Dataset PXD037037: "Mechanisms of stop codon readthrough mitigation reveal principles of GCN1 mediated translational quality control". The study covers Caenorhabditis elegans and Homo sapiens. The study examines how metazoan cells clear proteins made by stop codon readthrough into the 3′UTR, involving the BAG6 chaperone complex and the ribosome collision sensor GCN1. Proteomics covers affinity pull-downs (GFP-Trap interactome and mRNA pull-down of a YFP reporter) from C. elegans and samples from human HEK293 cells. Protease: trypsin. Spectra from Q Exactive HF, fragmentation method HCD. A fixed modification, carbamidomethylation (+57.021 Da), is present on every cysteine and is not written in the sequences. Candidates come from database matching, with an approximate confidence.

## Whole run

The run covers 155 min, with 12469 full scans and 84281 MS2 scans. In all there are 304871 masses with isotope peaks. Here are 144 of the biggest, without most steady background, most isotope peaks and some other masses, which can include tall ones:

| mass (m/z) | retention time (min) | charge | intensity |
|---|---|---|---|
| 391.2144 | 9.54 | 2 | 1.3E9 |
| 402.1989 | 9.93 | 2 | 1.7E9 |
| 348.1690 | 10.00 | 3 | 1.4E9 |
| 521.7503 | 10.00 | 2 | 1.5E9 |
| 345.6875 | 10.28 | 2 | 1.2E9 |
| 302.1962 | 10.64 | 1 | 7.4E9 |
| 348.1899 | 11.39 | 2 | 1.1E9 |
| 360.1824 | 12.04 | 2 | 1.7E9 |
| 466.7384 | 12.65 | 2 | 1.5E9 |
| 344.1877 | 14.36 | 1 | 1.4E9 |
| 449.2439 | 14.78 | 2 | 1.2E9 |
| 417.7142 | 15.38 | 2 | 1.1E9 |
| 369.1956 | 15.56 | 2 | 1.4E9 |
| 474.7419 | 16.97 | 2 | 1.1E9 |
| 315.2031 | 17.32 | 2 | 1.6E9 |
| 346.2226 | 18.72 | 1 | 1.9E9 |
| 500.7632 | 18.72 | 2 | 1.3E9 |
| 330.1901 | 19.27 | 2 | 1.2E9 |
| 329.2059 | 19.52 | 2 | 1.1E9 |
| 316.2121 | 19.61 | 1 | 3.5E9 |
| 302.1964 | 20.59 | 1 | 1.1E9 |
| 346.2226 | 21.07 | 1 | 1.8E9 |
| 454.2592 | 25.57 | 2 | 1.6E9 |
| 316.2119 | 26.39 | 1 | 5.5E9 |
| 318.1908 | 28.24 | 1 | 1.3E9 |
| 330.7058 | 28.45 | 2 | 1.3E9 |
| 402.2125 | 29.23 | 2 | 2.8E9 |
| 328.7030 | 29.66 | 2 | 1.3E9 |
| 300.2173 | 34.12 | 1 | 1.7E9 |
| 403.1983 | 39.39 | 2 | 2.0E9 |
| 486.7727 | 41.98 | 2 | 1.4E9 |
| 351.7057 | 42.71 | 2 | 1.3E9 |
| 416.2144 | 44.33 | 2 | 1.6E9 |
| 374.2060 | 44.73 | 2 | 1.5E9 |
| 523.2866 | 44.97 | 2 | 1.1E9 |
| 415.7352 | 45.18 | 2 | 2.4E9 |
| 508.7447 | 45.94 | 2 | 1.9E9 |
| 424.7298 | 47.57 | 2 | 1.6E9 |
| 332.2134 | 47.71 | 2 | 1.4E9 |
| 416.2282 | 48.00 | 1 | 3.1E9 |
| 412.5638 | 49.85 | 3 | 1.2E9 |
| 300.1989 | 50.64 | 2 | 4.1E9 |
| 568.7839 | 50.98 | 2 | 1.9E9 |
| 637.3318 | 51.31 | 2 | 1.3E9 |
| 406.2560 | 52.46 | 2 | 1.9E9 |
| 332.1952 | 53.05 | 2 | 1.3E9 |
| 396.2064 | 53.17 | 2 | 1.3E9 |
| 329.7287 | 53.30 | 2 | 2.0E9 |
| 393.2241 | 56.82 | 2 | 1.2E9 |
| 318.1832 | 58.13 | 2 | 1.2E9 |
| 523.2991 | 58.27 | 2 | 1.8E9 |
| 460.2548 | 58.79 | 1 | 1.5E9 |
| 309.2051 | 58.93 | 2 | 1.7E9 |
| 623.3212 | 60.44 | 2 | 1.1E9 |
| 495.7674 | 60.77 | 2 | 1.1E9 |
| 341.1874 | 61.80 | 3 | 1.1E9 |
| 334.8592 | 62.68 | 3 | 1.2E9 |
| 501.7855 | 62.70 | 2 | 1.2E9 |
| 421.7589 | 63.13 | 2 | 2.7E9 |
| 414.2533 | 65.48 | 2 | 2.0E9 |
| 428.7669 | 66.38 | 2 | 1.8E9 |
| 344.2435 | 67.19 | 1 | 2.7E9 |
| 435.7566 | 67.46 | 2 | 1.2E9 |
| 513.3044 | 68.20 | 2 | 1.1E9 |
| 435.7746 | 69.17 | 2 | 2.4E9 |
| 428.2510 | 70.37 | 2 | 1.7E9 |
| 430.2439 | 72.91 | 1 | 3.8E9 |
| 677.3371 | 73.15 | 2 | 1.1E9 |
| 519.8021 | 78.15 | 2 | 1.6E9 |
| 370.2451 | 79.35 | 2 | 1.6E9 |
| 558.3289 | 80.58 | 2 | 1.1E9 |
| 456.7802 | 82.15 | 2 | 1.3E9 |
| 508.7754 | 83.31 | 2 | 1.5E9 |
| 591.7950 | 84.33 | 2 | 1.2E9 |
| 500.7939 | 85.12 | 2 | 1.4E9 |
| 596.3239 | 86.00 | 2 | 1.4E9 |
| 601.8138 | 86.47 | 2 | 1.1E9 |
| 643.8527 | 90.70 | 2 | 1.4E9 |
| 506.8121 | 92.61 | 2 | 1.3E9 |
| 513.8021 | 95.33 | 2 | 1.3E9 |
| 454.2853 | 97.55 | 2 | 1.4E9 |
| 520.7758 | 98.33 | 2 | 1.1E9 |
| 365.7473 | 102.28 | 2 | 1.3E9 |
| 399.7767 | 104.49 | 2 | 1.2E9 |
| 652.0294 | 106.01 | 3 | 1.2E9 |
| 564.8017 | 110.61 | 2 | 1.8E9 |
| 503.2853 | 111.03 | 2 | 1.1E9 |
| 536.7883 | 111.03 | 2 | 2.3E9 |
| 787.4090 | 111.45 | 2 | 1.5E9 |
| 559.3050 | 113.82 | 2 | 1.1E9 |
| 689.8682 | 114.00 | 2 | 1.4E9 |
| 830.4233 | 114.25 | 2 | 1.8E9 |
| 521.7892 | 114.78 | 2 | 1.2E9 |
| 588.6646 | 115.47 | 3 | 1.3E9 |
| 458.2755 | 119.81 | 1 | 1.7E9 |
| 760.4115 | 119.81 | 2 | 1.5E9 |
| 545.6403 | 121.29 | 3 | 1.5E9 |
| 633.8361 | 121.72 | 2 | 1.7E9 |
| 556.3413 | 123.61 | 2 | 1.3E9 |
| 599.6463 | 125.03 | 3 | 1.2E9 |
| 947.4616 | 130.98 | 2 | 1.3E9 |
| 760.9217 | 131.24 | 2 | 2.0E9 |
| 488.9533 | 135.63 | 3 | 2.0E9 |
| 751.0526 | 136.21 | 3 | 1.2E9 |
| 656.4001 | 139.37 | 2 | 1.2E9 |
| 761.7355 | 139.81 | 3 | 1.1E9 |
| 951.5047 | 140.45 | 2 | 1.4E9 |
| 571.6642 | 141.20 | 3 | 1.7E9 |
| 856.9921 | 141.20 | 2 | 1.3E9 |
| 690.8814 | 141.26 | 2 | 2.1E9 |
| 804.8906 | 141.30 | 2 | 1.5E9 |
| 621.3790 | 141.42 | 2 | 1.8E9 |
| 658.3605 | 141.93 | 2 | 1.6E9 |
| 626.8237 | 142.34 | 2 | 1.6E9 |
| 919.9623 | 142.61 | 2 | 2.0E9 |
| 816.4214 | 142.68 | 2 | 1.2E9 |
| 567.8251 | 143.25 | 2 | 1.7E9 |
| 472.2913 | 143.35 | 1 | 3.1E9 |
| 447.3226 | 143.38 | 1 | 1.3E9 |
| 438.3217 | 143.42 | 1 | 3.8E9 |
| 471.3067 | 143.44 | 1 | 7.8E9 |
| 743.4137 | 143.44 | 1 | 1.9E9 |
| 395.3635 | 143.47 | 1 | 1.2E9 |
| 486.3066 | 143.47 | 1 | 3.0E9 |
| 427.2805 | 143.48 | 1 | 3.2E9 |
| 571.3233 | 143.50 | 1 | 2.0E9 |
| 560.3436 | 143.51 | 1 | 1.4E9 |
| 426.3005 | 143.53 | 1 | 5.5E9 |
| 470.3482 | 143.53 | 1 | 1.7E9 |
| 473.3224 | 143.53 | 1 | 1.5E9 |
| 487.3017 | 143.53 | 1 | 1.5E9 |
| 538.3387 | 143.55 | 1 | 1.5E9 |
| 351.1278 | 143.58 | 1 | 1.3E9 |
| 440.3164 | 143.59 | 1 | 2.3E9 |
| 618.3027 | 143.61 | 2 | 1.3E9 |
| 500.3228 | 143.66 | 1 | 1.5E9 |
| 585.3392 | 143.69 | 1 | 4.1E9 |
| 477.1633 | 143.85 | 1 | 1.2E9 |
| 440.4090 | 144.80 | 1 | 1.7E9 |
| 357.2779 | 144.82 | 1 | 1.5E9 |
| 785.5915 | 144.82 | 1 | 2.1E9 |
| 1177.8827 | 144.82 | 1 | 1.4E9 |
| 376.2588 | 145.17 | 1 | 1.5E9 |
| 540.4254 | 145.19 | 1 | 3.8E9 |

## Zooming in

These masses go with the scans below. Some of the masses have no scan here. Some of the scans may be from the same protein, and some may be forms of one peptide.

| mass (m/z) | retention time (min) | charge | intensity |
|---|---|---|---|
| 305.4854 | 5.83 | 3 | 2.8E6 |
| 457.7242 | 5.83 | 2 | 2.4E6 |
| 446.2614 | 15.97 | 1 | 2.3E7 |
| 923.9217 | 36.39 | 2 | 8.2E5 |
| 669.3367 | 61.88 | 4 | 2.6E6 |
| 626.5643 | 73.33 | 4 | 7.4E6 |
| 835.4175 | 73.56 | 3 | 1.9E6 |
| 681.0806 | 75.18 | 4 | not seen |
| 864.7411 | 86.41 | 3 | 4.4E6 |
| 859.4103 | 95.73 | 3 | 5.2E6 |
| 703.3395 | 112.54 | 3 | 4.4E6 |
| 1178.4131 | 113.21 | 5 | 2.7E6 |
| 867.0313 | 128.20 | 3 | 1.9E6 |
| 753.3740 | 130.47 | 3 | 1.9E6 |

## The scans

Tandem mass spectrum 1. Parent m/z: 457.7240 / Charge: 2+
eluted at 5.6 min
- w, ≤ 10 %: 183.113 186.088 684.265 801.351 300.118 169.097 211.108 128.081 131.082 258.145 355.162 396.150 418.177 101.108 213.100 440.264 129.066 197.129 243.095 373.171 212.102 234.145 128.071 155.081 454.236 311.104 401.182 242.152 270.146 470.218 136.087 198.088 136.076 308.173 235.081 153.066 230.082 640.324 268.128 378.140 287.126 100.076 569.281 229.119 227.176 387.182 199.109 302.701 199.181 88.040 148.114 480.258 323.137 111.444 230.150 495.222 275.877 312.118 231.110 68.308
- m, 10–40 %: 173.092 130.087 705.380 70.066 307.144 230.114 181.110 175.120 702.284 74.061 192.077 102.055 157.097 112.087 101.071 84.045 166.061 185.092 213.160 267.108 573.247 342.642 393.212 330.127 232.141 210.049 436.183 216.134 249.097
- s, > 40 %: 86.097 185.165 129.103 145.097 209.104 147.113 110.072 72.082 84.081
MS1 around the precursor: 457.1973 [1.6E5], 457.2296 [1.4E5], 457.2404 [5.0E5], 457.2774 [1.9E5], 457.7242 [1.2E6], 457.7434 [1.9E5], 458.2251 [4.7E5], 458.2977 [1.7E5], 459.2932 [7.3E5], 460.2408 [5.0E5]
Best match: LVEHECK
P(correct): 99%
Ions assigned:
- y1, 147.113
- y2, 307.144
- y3, 436.183
- y4, 573.247
- y4(2+), 287.126
- y5, 702.284
- y6, 801.351
- y6(2+), 401.182
- b2, 213.160
- y1-H2O, 129.103
- y1-NH3, 130.087
- y3-H2O, 418.177
- y5-H2O(2+), 342.642
- a2, 185.165
- int. EHE-H2O, 378.140
- int. EHE, 396.150
- int. VEHE, 495.222
- imm. V, 72.082
- imm. E-H2O, 84.045
- imm. K-NH3, 84.081
- imm. L/I, 86.097
- imm. K, 101.108
- imm. E, 102.055
- imm. H, 110.072

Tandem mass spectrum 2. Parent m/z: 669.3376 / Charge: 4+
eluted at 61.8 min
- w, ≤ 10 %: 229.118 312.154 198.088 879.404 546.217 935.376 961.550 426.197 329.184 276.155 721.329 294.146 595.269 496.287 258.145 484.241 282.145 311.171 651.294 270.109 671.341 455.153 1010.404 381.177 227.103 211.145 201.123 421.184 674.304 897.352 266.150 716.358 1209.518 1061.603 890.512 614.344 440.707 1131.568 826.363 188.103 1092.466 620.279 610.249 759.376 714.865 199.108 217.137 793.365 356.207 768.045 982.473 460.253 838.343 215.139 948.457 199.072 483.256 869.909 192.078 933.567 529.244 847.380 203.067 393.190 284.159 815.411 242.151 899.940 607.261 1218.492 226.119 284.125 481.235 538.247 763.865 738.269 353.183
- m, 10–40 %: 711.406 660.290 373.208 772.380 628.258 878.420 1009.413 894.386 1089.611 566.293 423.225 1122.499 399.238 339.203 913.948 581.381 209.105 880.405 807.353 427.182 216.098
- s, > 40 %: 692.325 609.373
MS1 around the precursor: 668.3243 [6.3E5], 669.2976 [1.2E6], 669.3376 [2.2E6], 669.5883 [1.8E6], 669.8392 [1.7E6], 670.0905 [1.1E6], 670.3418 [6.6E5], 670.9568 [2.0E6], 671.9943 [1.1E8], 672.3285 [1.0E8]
Best match: RIEPLPP(+15.99)AAQHDSDPDAHPIQPEK
P(correct): 35%
Also possible: RIEPLP(+15.99)PAAQHDSDPDAHPIQPEK (35%)
The doubt is over which residue is modified.
Ions assigned (first sequence):
- y2, 276.155
- y3, 373.208
- y5, 614.344
- y6, 711.406
- y6(2+), 356.207
- y8(2+), 460.253
- y10, 1131.568
- y10(2+), 566.293
- y14(2+), 793.365
- y14(3+), 529.244
- y21(3+), 759.376
- b3, 399.238
- b4, 496.287
- b5, 609.373
- b8, 890.512
- b9, 961.550
- b10, 1089.611
- b12(2+), 671.341
- b13(2+), 714.865
- b14(2+), 772.380
- b16(2+), 878.420
- b17(2+), 913.948
- b18(2+), 982.473
- b21(3+), 768.045
- y2-H2O, 258.145
- y4-H2O, 483.256
- y4-NH3, 484.241
- b14-NH3(2+), 763.865
- b16-NH3(2+), 869.909
- a5, 581.381
- int. PP(+15.99)A, 282.145
- int. PDA, 284.125
- int. PIQ, 339.203
- int. PP(+15.99)AA, 353.183
- int. PDAH, 421.184
- int. HDSD, 455.153

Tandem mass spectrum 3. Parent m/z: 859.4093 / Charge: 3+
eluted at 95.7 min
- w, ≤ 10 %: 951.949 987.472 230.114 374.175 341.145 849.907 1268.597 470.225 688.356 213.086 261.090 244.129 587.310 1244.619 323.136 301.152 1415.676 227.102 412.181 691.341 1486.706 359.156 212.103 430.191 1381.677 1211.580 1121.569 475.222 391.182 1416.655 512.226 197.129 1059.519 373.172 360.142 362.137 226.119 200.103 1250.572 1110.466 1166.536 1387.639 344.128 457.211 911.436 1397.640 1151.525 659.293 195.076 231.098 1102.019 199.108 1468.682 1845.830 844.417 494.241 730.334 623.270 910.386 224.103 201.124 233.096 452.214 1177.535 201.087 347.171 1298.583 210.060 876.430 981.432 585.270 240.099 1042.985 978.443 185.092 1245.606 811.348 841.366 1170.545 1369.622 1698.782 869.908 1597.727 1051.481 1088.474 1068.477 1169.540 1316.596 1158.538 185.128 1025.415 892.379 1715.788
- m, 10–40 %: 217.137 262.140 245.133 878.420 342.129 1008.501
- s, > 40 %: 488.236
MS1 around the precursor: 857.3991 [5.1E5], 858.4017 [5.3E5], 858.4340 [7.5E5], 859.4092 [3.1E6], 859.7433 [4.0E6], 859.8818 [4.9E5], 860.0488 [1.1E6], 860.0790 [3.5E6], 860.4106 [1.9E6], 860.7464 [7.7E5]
Best match: LMETQAFGPGYHGQGGTGVTVPEDK
P(correct): 99%
Ions assigned:
- y2, 262.140
- y3, 391.182
- y4, 488.236
- y5, 587.310
- y6, 688.356
- y11, 1059.519
- y13, 1244.619
- y14, 1381.677
- y14(2+), 691.341
- y17, 1698.782
- y17(2+), 849.907
- y19(2+), 951.949
- y20(2+), 987.472
- y21(2+), 1051.481
- y22(2+), 1102.019
- y23(2+), 1166.536
- b2, 245.133
- b3, 374.175
- b4, 475.222
- b8, 878.420
- y2-H2O, 244.129
- y3-H2O, 373.172
- y4-H2O, 470.225
- y12-NH3, 1170.545
- y18-NH3(2+), 869.908
- y21-NH3(2+), 1042.985
- b4-H2O, 457.211
- b5-H2O, 585.270
- b11-H2O, 1177.535
- a2, 217.137
- int. VP, 197.129
- int. PE-CO, 199.108
- int. QA, 200.103
- int. VT, 201.124
- int. GPG, 212.103
- int. ET-H2O, 213.086
- int. PE, 227.102
- int. TQ, 230.114
- int. ET, 231.098
- int. ME-CO, 233.096
- int. ME, 261.090
- int. TQA, 301.152
- int. ETQ-H2O, 341.145
- int. PED, 342.129
- int. MET-H2O, 344.128
- int. QAF, 347.171
- int. ETQ, 359.156
- int. MET, 362.137
- int. ETQA, 430.191
- int. PGYHG, 512.226

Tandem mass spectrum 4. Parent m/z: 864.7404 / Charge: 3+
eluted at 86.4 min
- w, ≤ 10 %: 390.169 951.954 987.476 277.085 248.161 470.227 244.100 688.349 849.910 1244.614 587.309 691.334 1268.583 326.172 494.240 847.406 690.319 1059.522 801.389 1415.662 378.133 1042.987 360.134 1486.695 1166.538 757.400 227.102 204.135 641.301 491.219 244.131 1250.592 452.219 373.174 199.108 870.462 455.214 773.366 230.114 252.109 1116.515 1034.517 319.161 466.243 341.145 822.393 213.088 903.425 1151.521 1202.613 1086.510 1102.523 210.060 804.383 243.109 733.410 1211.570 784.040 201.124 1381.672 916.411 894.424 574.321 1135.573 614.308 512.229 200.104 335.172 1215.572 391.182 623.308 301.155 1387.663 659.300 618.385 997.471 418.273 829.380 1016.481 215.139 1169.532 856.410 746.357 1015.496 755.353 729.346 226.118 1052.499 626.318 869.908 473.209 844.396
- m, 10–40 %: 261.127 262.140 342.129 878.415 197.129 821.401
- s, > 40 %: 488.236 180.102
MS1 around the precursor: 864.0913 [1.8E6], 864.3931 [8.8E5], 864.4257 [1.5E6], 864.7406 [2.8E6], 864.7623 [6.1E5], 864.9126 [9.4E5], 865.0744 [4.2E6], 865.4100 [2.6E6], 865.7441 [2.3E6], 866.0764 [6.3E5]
Relative to scan 3, this peptide measures about 15.99 Da heavier. The peaks in common include that scan's y11, y13, y14, y14(2+), y17(2+), y19(2+), y20(2+) and y23(2+). Shifted by that mass: scan 3's b2 to 261.127, b3 to 390.169, b4 to 491.219.
Best match: LM(+15.99)ETQAFGPGYHGQGGTGVTVPEDK
P(correct): 99%
Ions assigned:
- y2, 262.140
- y3, 391.182
- y4, 488.236
- y5, 587.309
- y6, 688.349
- y11, 1059.522
- y13, 1244.614
- y14, 1381.672
- y14(2+), 691.334
- y16(2+), 801.389
- y17(2+), 849.910
- y18(2+), 878.415
- y19(2+), 951.954
- y20(2+), 987.476
- y23(2+), 1166.538
- b2, 261.127
- b3, 390.169
- b4, 491.219
- b6, 690.319
- y2-H2O, 244.131
- y3-H2O, 373.174
- y4-H2O, 470.227
- y18-NH3(2+), 869.908
- y21-NH3(2+), 1042.987
- b2-CH4SO, 197.129
- b3-CH4SO, 326.172
- b4-H2O, 473.209
- b6-CH4SO, 626.318
- int. PE-CO, 199.108
- int. QA, 200.104
- int. VT, 201.124
- int. PE, 227.102
- int. TQ, 230.114
- int. GQG, 243.109
- int. M(+15.99)E, 277.085
- int. PED, 342.129
- int. M(+15.99)ET, 378.133
- int. PGYHG, 512.229

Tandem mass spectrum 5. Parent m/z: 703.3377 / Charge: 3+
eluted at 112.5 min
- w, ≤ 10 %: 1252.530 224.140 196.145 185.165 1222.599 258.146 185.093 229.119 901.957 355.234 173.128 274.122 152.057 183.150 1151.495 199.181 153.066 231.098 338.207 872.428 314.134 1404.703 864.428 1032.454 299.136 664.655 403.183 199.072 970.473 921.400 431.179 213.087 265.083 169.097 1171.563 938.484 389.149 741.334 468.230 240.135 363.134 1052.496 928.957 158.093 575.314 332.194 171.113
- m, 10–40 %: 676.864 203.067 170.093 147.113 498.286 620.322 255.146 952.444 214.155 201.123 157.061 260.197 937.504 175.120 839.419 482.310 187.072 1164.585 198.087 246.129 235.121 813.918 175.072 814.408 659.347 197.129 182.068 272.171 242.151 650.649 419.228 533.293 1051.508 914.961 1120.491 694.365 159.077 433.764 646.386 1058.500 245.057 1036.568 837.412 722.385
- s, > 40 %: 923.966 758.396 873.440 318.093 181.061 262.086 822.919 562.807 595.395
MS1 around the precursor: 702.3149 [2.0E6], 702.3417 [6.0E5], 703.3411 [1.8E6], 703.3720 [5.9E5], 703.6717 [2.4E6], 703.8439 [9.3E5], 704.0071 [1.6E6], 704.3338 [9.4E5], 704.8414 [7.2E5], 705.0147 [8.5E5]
Best match: SDDLCLSSGHVYQIGSELK
P(correct): 99%
Ions assigned:
- y1, 147.113
- y2, 260.197
- y5, 533.293
- y8, 937.504
- y9, 1036.568
- y12(2+), 659.347
- y13, 1404.703
- y15(2+), 839.419
- b2, 203.067
- b3, 318.093
- b4, 431.179
- y5-H2O(2+), 258.146
- a2, 175.072
- a4, 403.183

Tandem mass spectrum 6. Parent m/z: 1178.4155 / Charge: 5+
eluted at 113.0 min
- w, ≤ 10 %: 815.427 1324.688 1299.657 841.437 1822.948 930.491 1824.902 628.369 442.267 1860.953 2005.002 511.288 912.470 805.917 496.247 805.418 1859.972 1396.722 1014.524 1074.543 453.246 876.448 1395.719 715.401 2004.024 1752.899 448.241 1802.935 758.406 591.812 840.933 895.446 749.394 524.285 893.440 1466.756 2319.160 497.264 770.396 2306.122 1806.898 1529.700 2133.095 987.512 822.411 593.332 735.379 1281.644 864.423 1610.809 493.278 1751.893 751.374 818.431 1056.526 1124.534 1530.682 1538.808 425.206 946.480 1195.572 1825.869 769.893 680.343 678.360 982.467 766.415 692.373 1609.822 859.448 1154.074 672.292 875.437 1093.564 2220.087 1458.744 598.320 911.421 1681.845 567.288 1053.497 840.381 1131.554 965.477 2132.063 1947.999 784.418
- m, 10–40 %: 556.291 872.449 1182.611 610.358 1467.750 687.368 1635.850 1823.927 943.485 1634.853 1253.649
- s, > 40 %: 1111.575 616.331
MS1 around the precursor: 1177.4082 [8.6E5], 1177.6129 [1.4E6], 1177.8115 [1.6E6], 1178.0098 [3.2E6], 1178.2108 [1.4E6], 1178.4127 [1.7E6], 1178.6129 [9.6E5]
Best match: unassigned

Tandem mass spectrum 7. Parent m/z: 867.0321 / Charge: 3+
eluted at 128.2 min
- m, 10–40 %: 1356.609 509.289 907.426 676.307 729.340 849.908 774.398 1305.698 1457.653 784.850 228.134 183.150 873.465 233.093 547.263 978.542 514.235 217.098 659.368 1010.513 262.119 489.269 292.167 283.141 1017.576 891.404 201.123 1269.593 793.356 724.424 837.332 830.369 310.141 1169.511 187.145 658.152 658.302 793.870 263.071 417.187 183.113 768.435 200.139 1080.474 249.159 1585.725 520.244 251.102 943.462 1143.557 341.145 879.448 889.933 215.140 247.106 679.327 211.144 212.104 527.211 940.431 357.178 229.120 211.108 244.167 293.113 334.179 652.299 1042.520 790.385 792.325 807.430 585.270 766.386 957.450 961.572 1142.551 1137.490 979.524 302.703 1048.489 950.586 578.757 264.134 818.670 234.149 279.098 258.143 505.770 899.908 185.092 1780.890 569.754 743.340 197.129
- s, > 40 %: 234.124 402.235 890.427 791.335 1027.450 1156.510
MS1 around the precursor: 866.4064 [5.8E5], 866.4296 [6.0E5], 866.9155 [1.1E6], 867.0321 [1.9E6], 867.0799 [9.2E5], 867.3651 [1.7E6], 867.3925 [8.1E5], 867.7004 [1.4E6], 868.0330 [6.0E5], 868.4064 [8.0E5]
Best match: NFDDM(+15.99)M(+15.99)DLQTSIEHVDEGWER
P(correct): 99%
Ions assigned:
- y4, 547.263
- y5, 676.307
- y6, 791.335
- y8, 1027.450
- y8(2+), 514.235
- y9, 1156.510
- y9(2+), 578.757
- y10, 1269.593
- y11, 1356.609
- y12, 1457.653
- y12(2+), 729.340
- y13, 1585.725
- y13(2+), 793.356
- y14(2+), 849.908
- y15(2+), 907.426
- b2, 262.119
- y5-H2O, 658.302
- y9-H2O(2+), 569.754
- y13-NH3(2+), 784.850
- a2, 234.124
- int. DLQ, 357.178

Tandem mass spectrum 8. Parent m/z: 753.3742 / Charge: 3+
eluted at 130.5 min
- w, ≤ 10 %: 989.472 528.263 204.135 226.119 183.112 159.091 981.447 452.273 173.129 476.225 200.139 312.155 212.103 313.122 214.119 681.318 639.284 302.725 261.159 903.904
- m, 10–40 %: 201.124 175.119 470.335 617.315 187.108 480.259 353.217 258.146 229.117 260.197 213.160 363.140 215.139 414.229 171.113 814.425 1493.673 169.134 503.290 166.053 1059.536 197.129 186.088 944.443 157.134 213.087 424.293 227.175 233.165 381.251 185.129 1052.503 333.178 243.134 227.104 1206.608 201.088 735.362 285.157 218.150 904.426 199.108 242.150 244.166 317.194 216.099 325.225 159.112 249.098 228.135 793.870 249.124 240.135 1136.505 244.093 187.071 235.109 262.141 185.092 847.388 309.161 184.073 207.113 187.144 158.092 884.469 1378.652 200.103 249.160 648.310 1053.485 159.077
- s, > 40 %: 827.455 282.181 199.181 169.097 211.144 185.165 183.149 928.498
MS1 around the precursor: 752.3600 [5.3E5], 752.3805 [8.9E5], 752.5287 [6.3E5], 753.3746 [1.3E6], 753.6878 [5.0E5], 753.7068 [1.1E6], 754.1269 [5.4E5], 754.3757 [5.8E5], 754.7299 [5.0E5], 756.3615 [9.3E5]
Best match: APLAVNAQDGDFMTPLHYAAR
P(correct): 99%
Ions assigned:
- y1, 175.119
- y3, 317.194
- y4, 480.259
- y5, 617.315
- y5(2+), 309.161
- y7, 827.455
- y7(2+), 414.229
- y8, 928.498
- y9, 1059.536
- y10, 1206.608
- y12, 1378.652
- y13, 1493.673
- y16(2+), 903.904
- b2, 169.097
- b3, 282.181
- b4, 353.217
- b11, 1052.503
- y1-NH3, 158.092
- y12-NH3(2+), 681.318
- y17-H2O(2+), 944.443
- a4, 325.225
- int. AVN, 285.157
- int. PLAV, 381.251

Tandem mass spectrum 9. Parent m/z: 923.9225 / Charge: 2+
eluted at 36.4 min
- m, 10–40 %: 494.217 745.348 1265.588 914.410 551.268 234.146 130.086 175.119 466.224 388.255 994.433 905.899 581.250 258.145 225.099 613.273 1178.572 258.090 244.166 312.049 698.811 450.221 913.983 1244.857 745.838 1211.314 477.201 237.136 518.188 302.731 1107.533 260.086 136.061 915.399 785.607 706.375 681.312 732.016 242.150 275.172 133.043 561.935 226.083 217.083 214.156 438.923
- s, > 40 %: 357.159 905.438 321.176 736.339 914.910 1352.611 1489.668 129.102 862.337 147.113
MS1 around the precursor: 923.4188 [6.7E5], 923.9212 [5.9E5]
Best match: CPVHSSALEENATESSK at M+1
P(correct): 99%
Ions assigned:
- y1, 147.113
- y2, 234.146
- y3, 321.176
- y4, 450.221
- y5, 551.268
- y7, 736.339
- y9, 994.433
- y10, 1107.533
- y11, 1178.572
- y12, 1265.588
- y13, 1352.611
- y14, 1489.668
- y14(2+), 745.348
- b2, 258.090
- b3, 357.159
- b4, 494.217
- b5, 581.250
- b13(2+), 698.811
- y1-H2O, 129.102
- y1-NH3, 130.086
- a1, 133.043
- a4, 466.224
- precursor-H2O(2+), 914.410
- precursor-NH3(2+), 914.910
- int. ES, 217.083
- int. HS, 225.099
- int. VH, 237.136

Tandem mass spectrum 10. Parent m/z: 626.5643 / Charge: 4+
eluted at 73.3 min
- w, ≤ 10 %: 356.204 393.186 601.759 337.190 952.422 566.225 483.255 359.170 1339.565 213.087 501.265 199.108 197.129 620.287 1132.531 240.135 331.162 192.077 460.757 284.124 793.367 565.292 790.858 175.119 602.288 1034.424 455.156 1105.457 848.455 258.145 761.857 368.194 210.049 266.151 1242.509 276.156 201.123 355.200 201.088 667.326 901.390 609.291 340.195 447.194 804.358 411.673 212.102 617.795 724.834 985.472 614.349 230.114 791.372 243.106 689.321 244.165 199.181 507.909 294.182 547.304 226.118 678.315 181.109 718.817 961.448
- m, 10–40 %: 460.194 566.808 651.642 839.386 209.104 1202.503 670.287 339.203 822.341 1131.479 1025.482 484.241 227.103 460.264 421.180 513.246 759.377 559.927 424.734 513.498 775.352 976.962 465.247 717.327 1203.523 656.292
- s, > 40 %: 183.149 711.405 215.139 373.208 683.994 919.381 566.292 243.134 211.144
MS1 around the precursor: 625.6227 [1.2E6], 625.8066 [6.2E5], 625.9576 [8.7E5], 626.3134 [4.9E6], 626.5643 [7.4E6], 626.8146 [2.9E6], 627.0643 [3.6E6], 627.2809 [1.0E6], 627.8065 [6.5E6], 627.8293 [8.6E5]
Best match: IEPLPPAAQHDSDPDAHPIQPEK at M+1
P(correct): 99%
Ions assigned:
- y2, 276.156
- y3, 373.208
- y4, 501.265
- y5, 614.349
- y6, 711.405
- y6(2+), 356.204
- y7, 848.455
- y7(2+), 424.734
- y10(2+), 566.292
- y12(2+), 667.326
- y13(2+), 724.834
- y14(2+), 793.367
- y18(2+), 976.962
- y18(3+), 651.642
- y19(2+), 1025.482
- y19(3+), 683.994
- b2, 243.134
- y2-H2O, 258.145
- y3-H2O, 355.200
- y4-H2O, 483.255
- y4-NH3, 484.241
- a2, 215.139
- int. PAA, 240.135
- int. PPA, 266.151
- int. PDA, 284.124
- int. PPAA, 337.190
- int. PIQ, 339.203
- int. PAAQ, 368.194
- int. PDAH, 421.180
- int. PPAAQ, 465.247

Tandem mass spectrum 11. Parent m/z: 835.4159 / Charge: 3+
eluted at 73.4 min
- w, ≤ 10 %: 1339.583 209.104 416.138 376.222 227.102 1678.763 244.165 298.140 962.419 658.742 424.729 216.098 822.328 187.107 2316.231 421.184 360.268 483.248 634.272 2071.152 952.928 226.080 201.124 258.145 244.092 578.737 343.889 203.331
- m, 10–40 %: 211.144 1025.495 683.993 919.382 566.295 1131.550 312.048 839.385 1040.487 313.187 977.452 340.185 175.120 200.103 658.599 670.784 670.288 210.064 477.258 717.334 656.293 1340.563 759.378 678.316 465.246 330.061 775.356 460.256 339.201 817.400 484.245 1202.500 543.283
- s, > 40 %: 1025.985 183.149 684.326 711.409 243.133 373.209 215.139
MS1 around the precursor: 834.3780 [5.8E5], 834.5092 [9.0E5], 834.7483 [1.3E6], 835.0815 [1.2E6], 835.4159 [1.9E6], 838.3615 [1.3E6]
Best match: IEPLPPAAQHDSDPDAHPIQPEK at M+2
P(correct): 55%
Also possible: IEPLPPAAQ(+0.98)HDSDPDAHPIQPEK at M+1 (30%)
The 1 Da shift has two readings: isotope or deamidation.
Ions assigned (first sequence):
- y3, 373.209
- y3(2+), 187.107
- y6, 711.409
- y7(2+), 424.729
- y8(2+), 460.256
- y10(2+), 566.295
- y19(2+), 1025.495
- b2, 243.133
- b3, 340.185
- y2-H2O, 258.145
- y4-H2O, 483.248
- y4-NH3, 484.245
- a2, 215.139
- int. PIQ, 339.201
- int. PDAH, 421.184
- int. PPAAQ, 465.246

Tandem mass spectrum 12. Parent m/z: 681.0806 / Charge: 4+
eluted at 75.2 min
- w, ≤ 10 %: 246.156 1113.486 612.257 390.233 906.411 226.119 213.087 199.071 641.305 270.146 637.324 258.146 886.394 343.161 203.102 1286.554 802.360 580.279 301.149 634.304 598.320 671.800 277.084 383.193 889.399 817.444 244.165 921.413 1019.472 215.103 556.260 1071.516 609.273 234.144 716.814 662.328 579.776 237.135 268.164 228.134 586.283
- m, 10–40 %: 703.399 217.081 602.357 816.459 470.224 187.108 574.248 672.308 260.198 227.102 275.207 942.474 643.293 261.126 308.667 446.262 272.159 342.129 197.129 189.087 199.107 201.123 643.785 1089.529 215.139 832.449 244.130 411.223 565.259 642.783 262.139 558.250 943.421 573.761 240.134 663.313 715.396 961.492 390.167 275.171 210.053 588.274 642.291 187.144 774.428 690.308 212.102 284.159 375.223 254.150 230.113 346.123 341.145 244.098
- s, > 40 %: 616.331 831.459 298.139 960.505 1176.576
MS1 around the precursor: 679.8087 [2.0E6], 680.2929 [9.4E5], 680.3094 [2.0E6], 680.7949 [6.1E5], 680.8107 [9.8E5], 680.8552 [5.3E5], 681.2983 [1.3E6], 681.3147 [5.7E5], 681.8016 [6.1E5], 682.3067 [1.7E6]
Best match: LM(+15.99)ETQAFGPGYHGQGGTGVTVPEDKK at M+1
P(correct): 90%
Ions assigned:
- y2, 275.207
- y3, 390.233
- y5, 616.331
- y5(2+), 308.667
- y6, 715.396
- y19(2+), 942.474
- b2, 261.126
- b3, 390.167
- b6, 690.308
- y3-NH3(2+), 187.108
- y5-H2O, 598.320
- b2-CH4SO, 197.129
- b6-H2O, 672.308
- int. GPG, 212.102
- int. TGV-H2O, 240.134
- int. TGV, 258.146
- int. TQA, 301.149
- int. PED, 342.129
- int. PEDK, 470.224

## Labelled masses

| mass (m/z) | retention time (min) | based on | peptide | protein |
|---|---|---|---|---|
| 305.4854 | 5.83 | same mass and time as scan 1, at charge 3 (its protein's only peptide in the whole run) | LVEHECK | bcas-2 (rests on one peptide) |
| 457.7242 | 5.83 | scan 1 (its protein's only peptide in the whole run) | LVEHECK | bcas-2 (rests on one peptide) |
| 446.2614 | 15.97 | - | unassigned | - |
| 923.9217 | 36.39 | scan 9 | CPVHSSALEENATESSK at M+1 | odr-4 |
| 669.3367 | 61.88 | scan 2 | RIEPLPP(+15.99)AAQHDSDPDAHPIQPEK (only a guess) | gly-3, if the peptide is right |
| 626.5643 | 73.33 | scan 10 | IEPLPPAAQHDSDPDAHPIQPEK at M+1 | gly-3 |
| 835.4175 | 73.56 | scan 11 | IEPLPPAAQHDSDPDAHPIQPEK at M+2 (uncertain) | gly-3 |
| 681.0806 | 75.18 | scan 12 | LM(+15.99)ETQAFGPGYHGQGGTGVTVPEDKK at M+1 | gly-3 |
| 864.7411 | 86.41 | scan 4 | LM(+15.99)ETQAFGPGYHGQGGTGVTVPEDK | gly-3 |
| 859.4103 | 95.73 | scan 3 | LMETQAFGPGYHGQGGTGVTVPEDK | gly-3 |
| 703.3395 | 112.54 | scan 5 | SDDLCLSSGHVYQIGSELK | gly-3 |
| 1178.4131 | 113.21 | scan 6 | unassigned | - |
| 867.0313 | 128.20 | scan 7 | NFDDM(+15.99)M(+15.99)DLQTSIEHVDEGWER | odr-4 |
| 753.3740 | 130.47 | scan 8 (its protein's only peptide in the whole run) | APLAVNAQDGDFMTPLHYAAR | trpa-1 (rests on one peptide) |

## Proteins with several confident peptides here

- Scans 3, 4, 5, 10, 11 and 12: 4 peptides of Polypeptide N-acetylgalactosaminyltransferase 3 (gly-3, P34678). These scans cover residues 57-79, 98-123 and 532-550 of its 612 residues. Scan 2 may belong here too.
- Scans 7 and 9: 2 peptides of Odorant response abnormal protein 4 (odr-4, Q8I7F8). These scans cover residues 85-101 and 398-418 of its 475 residues.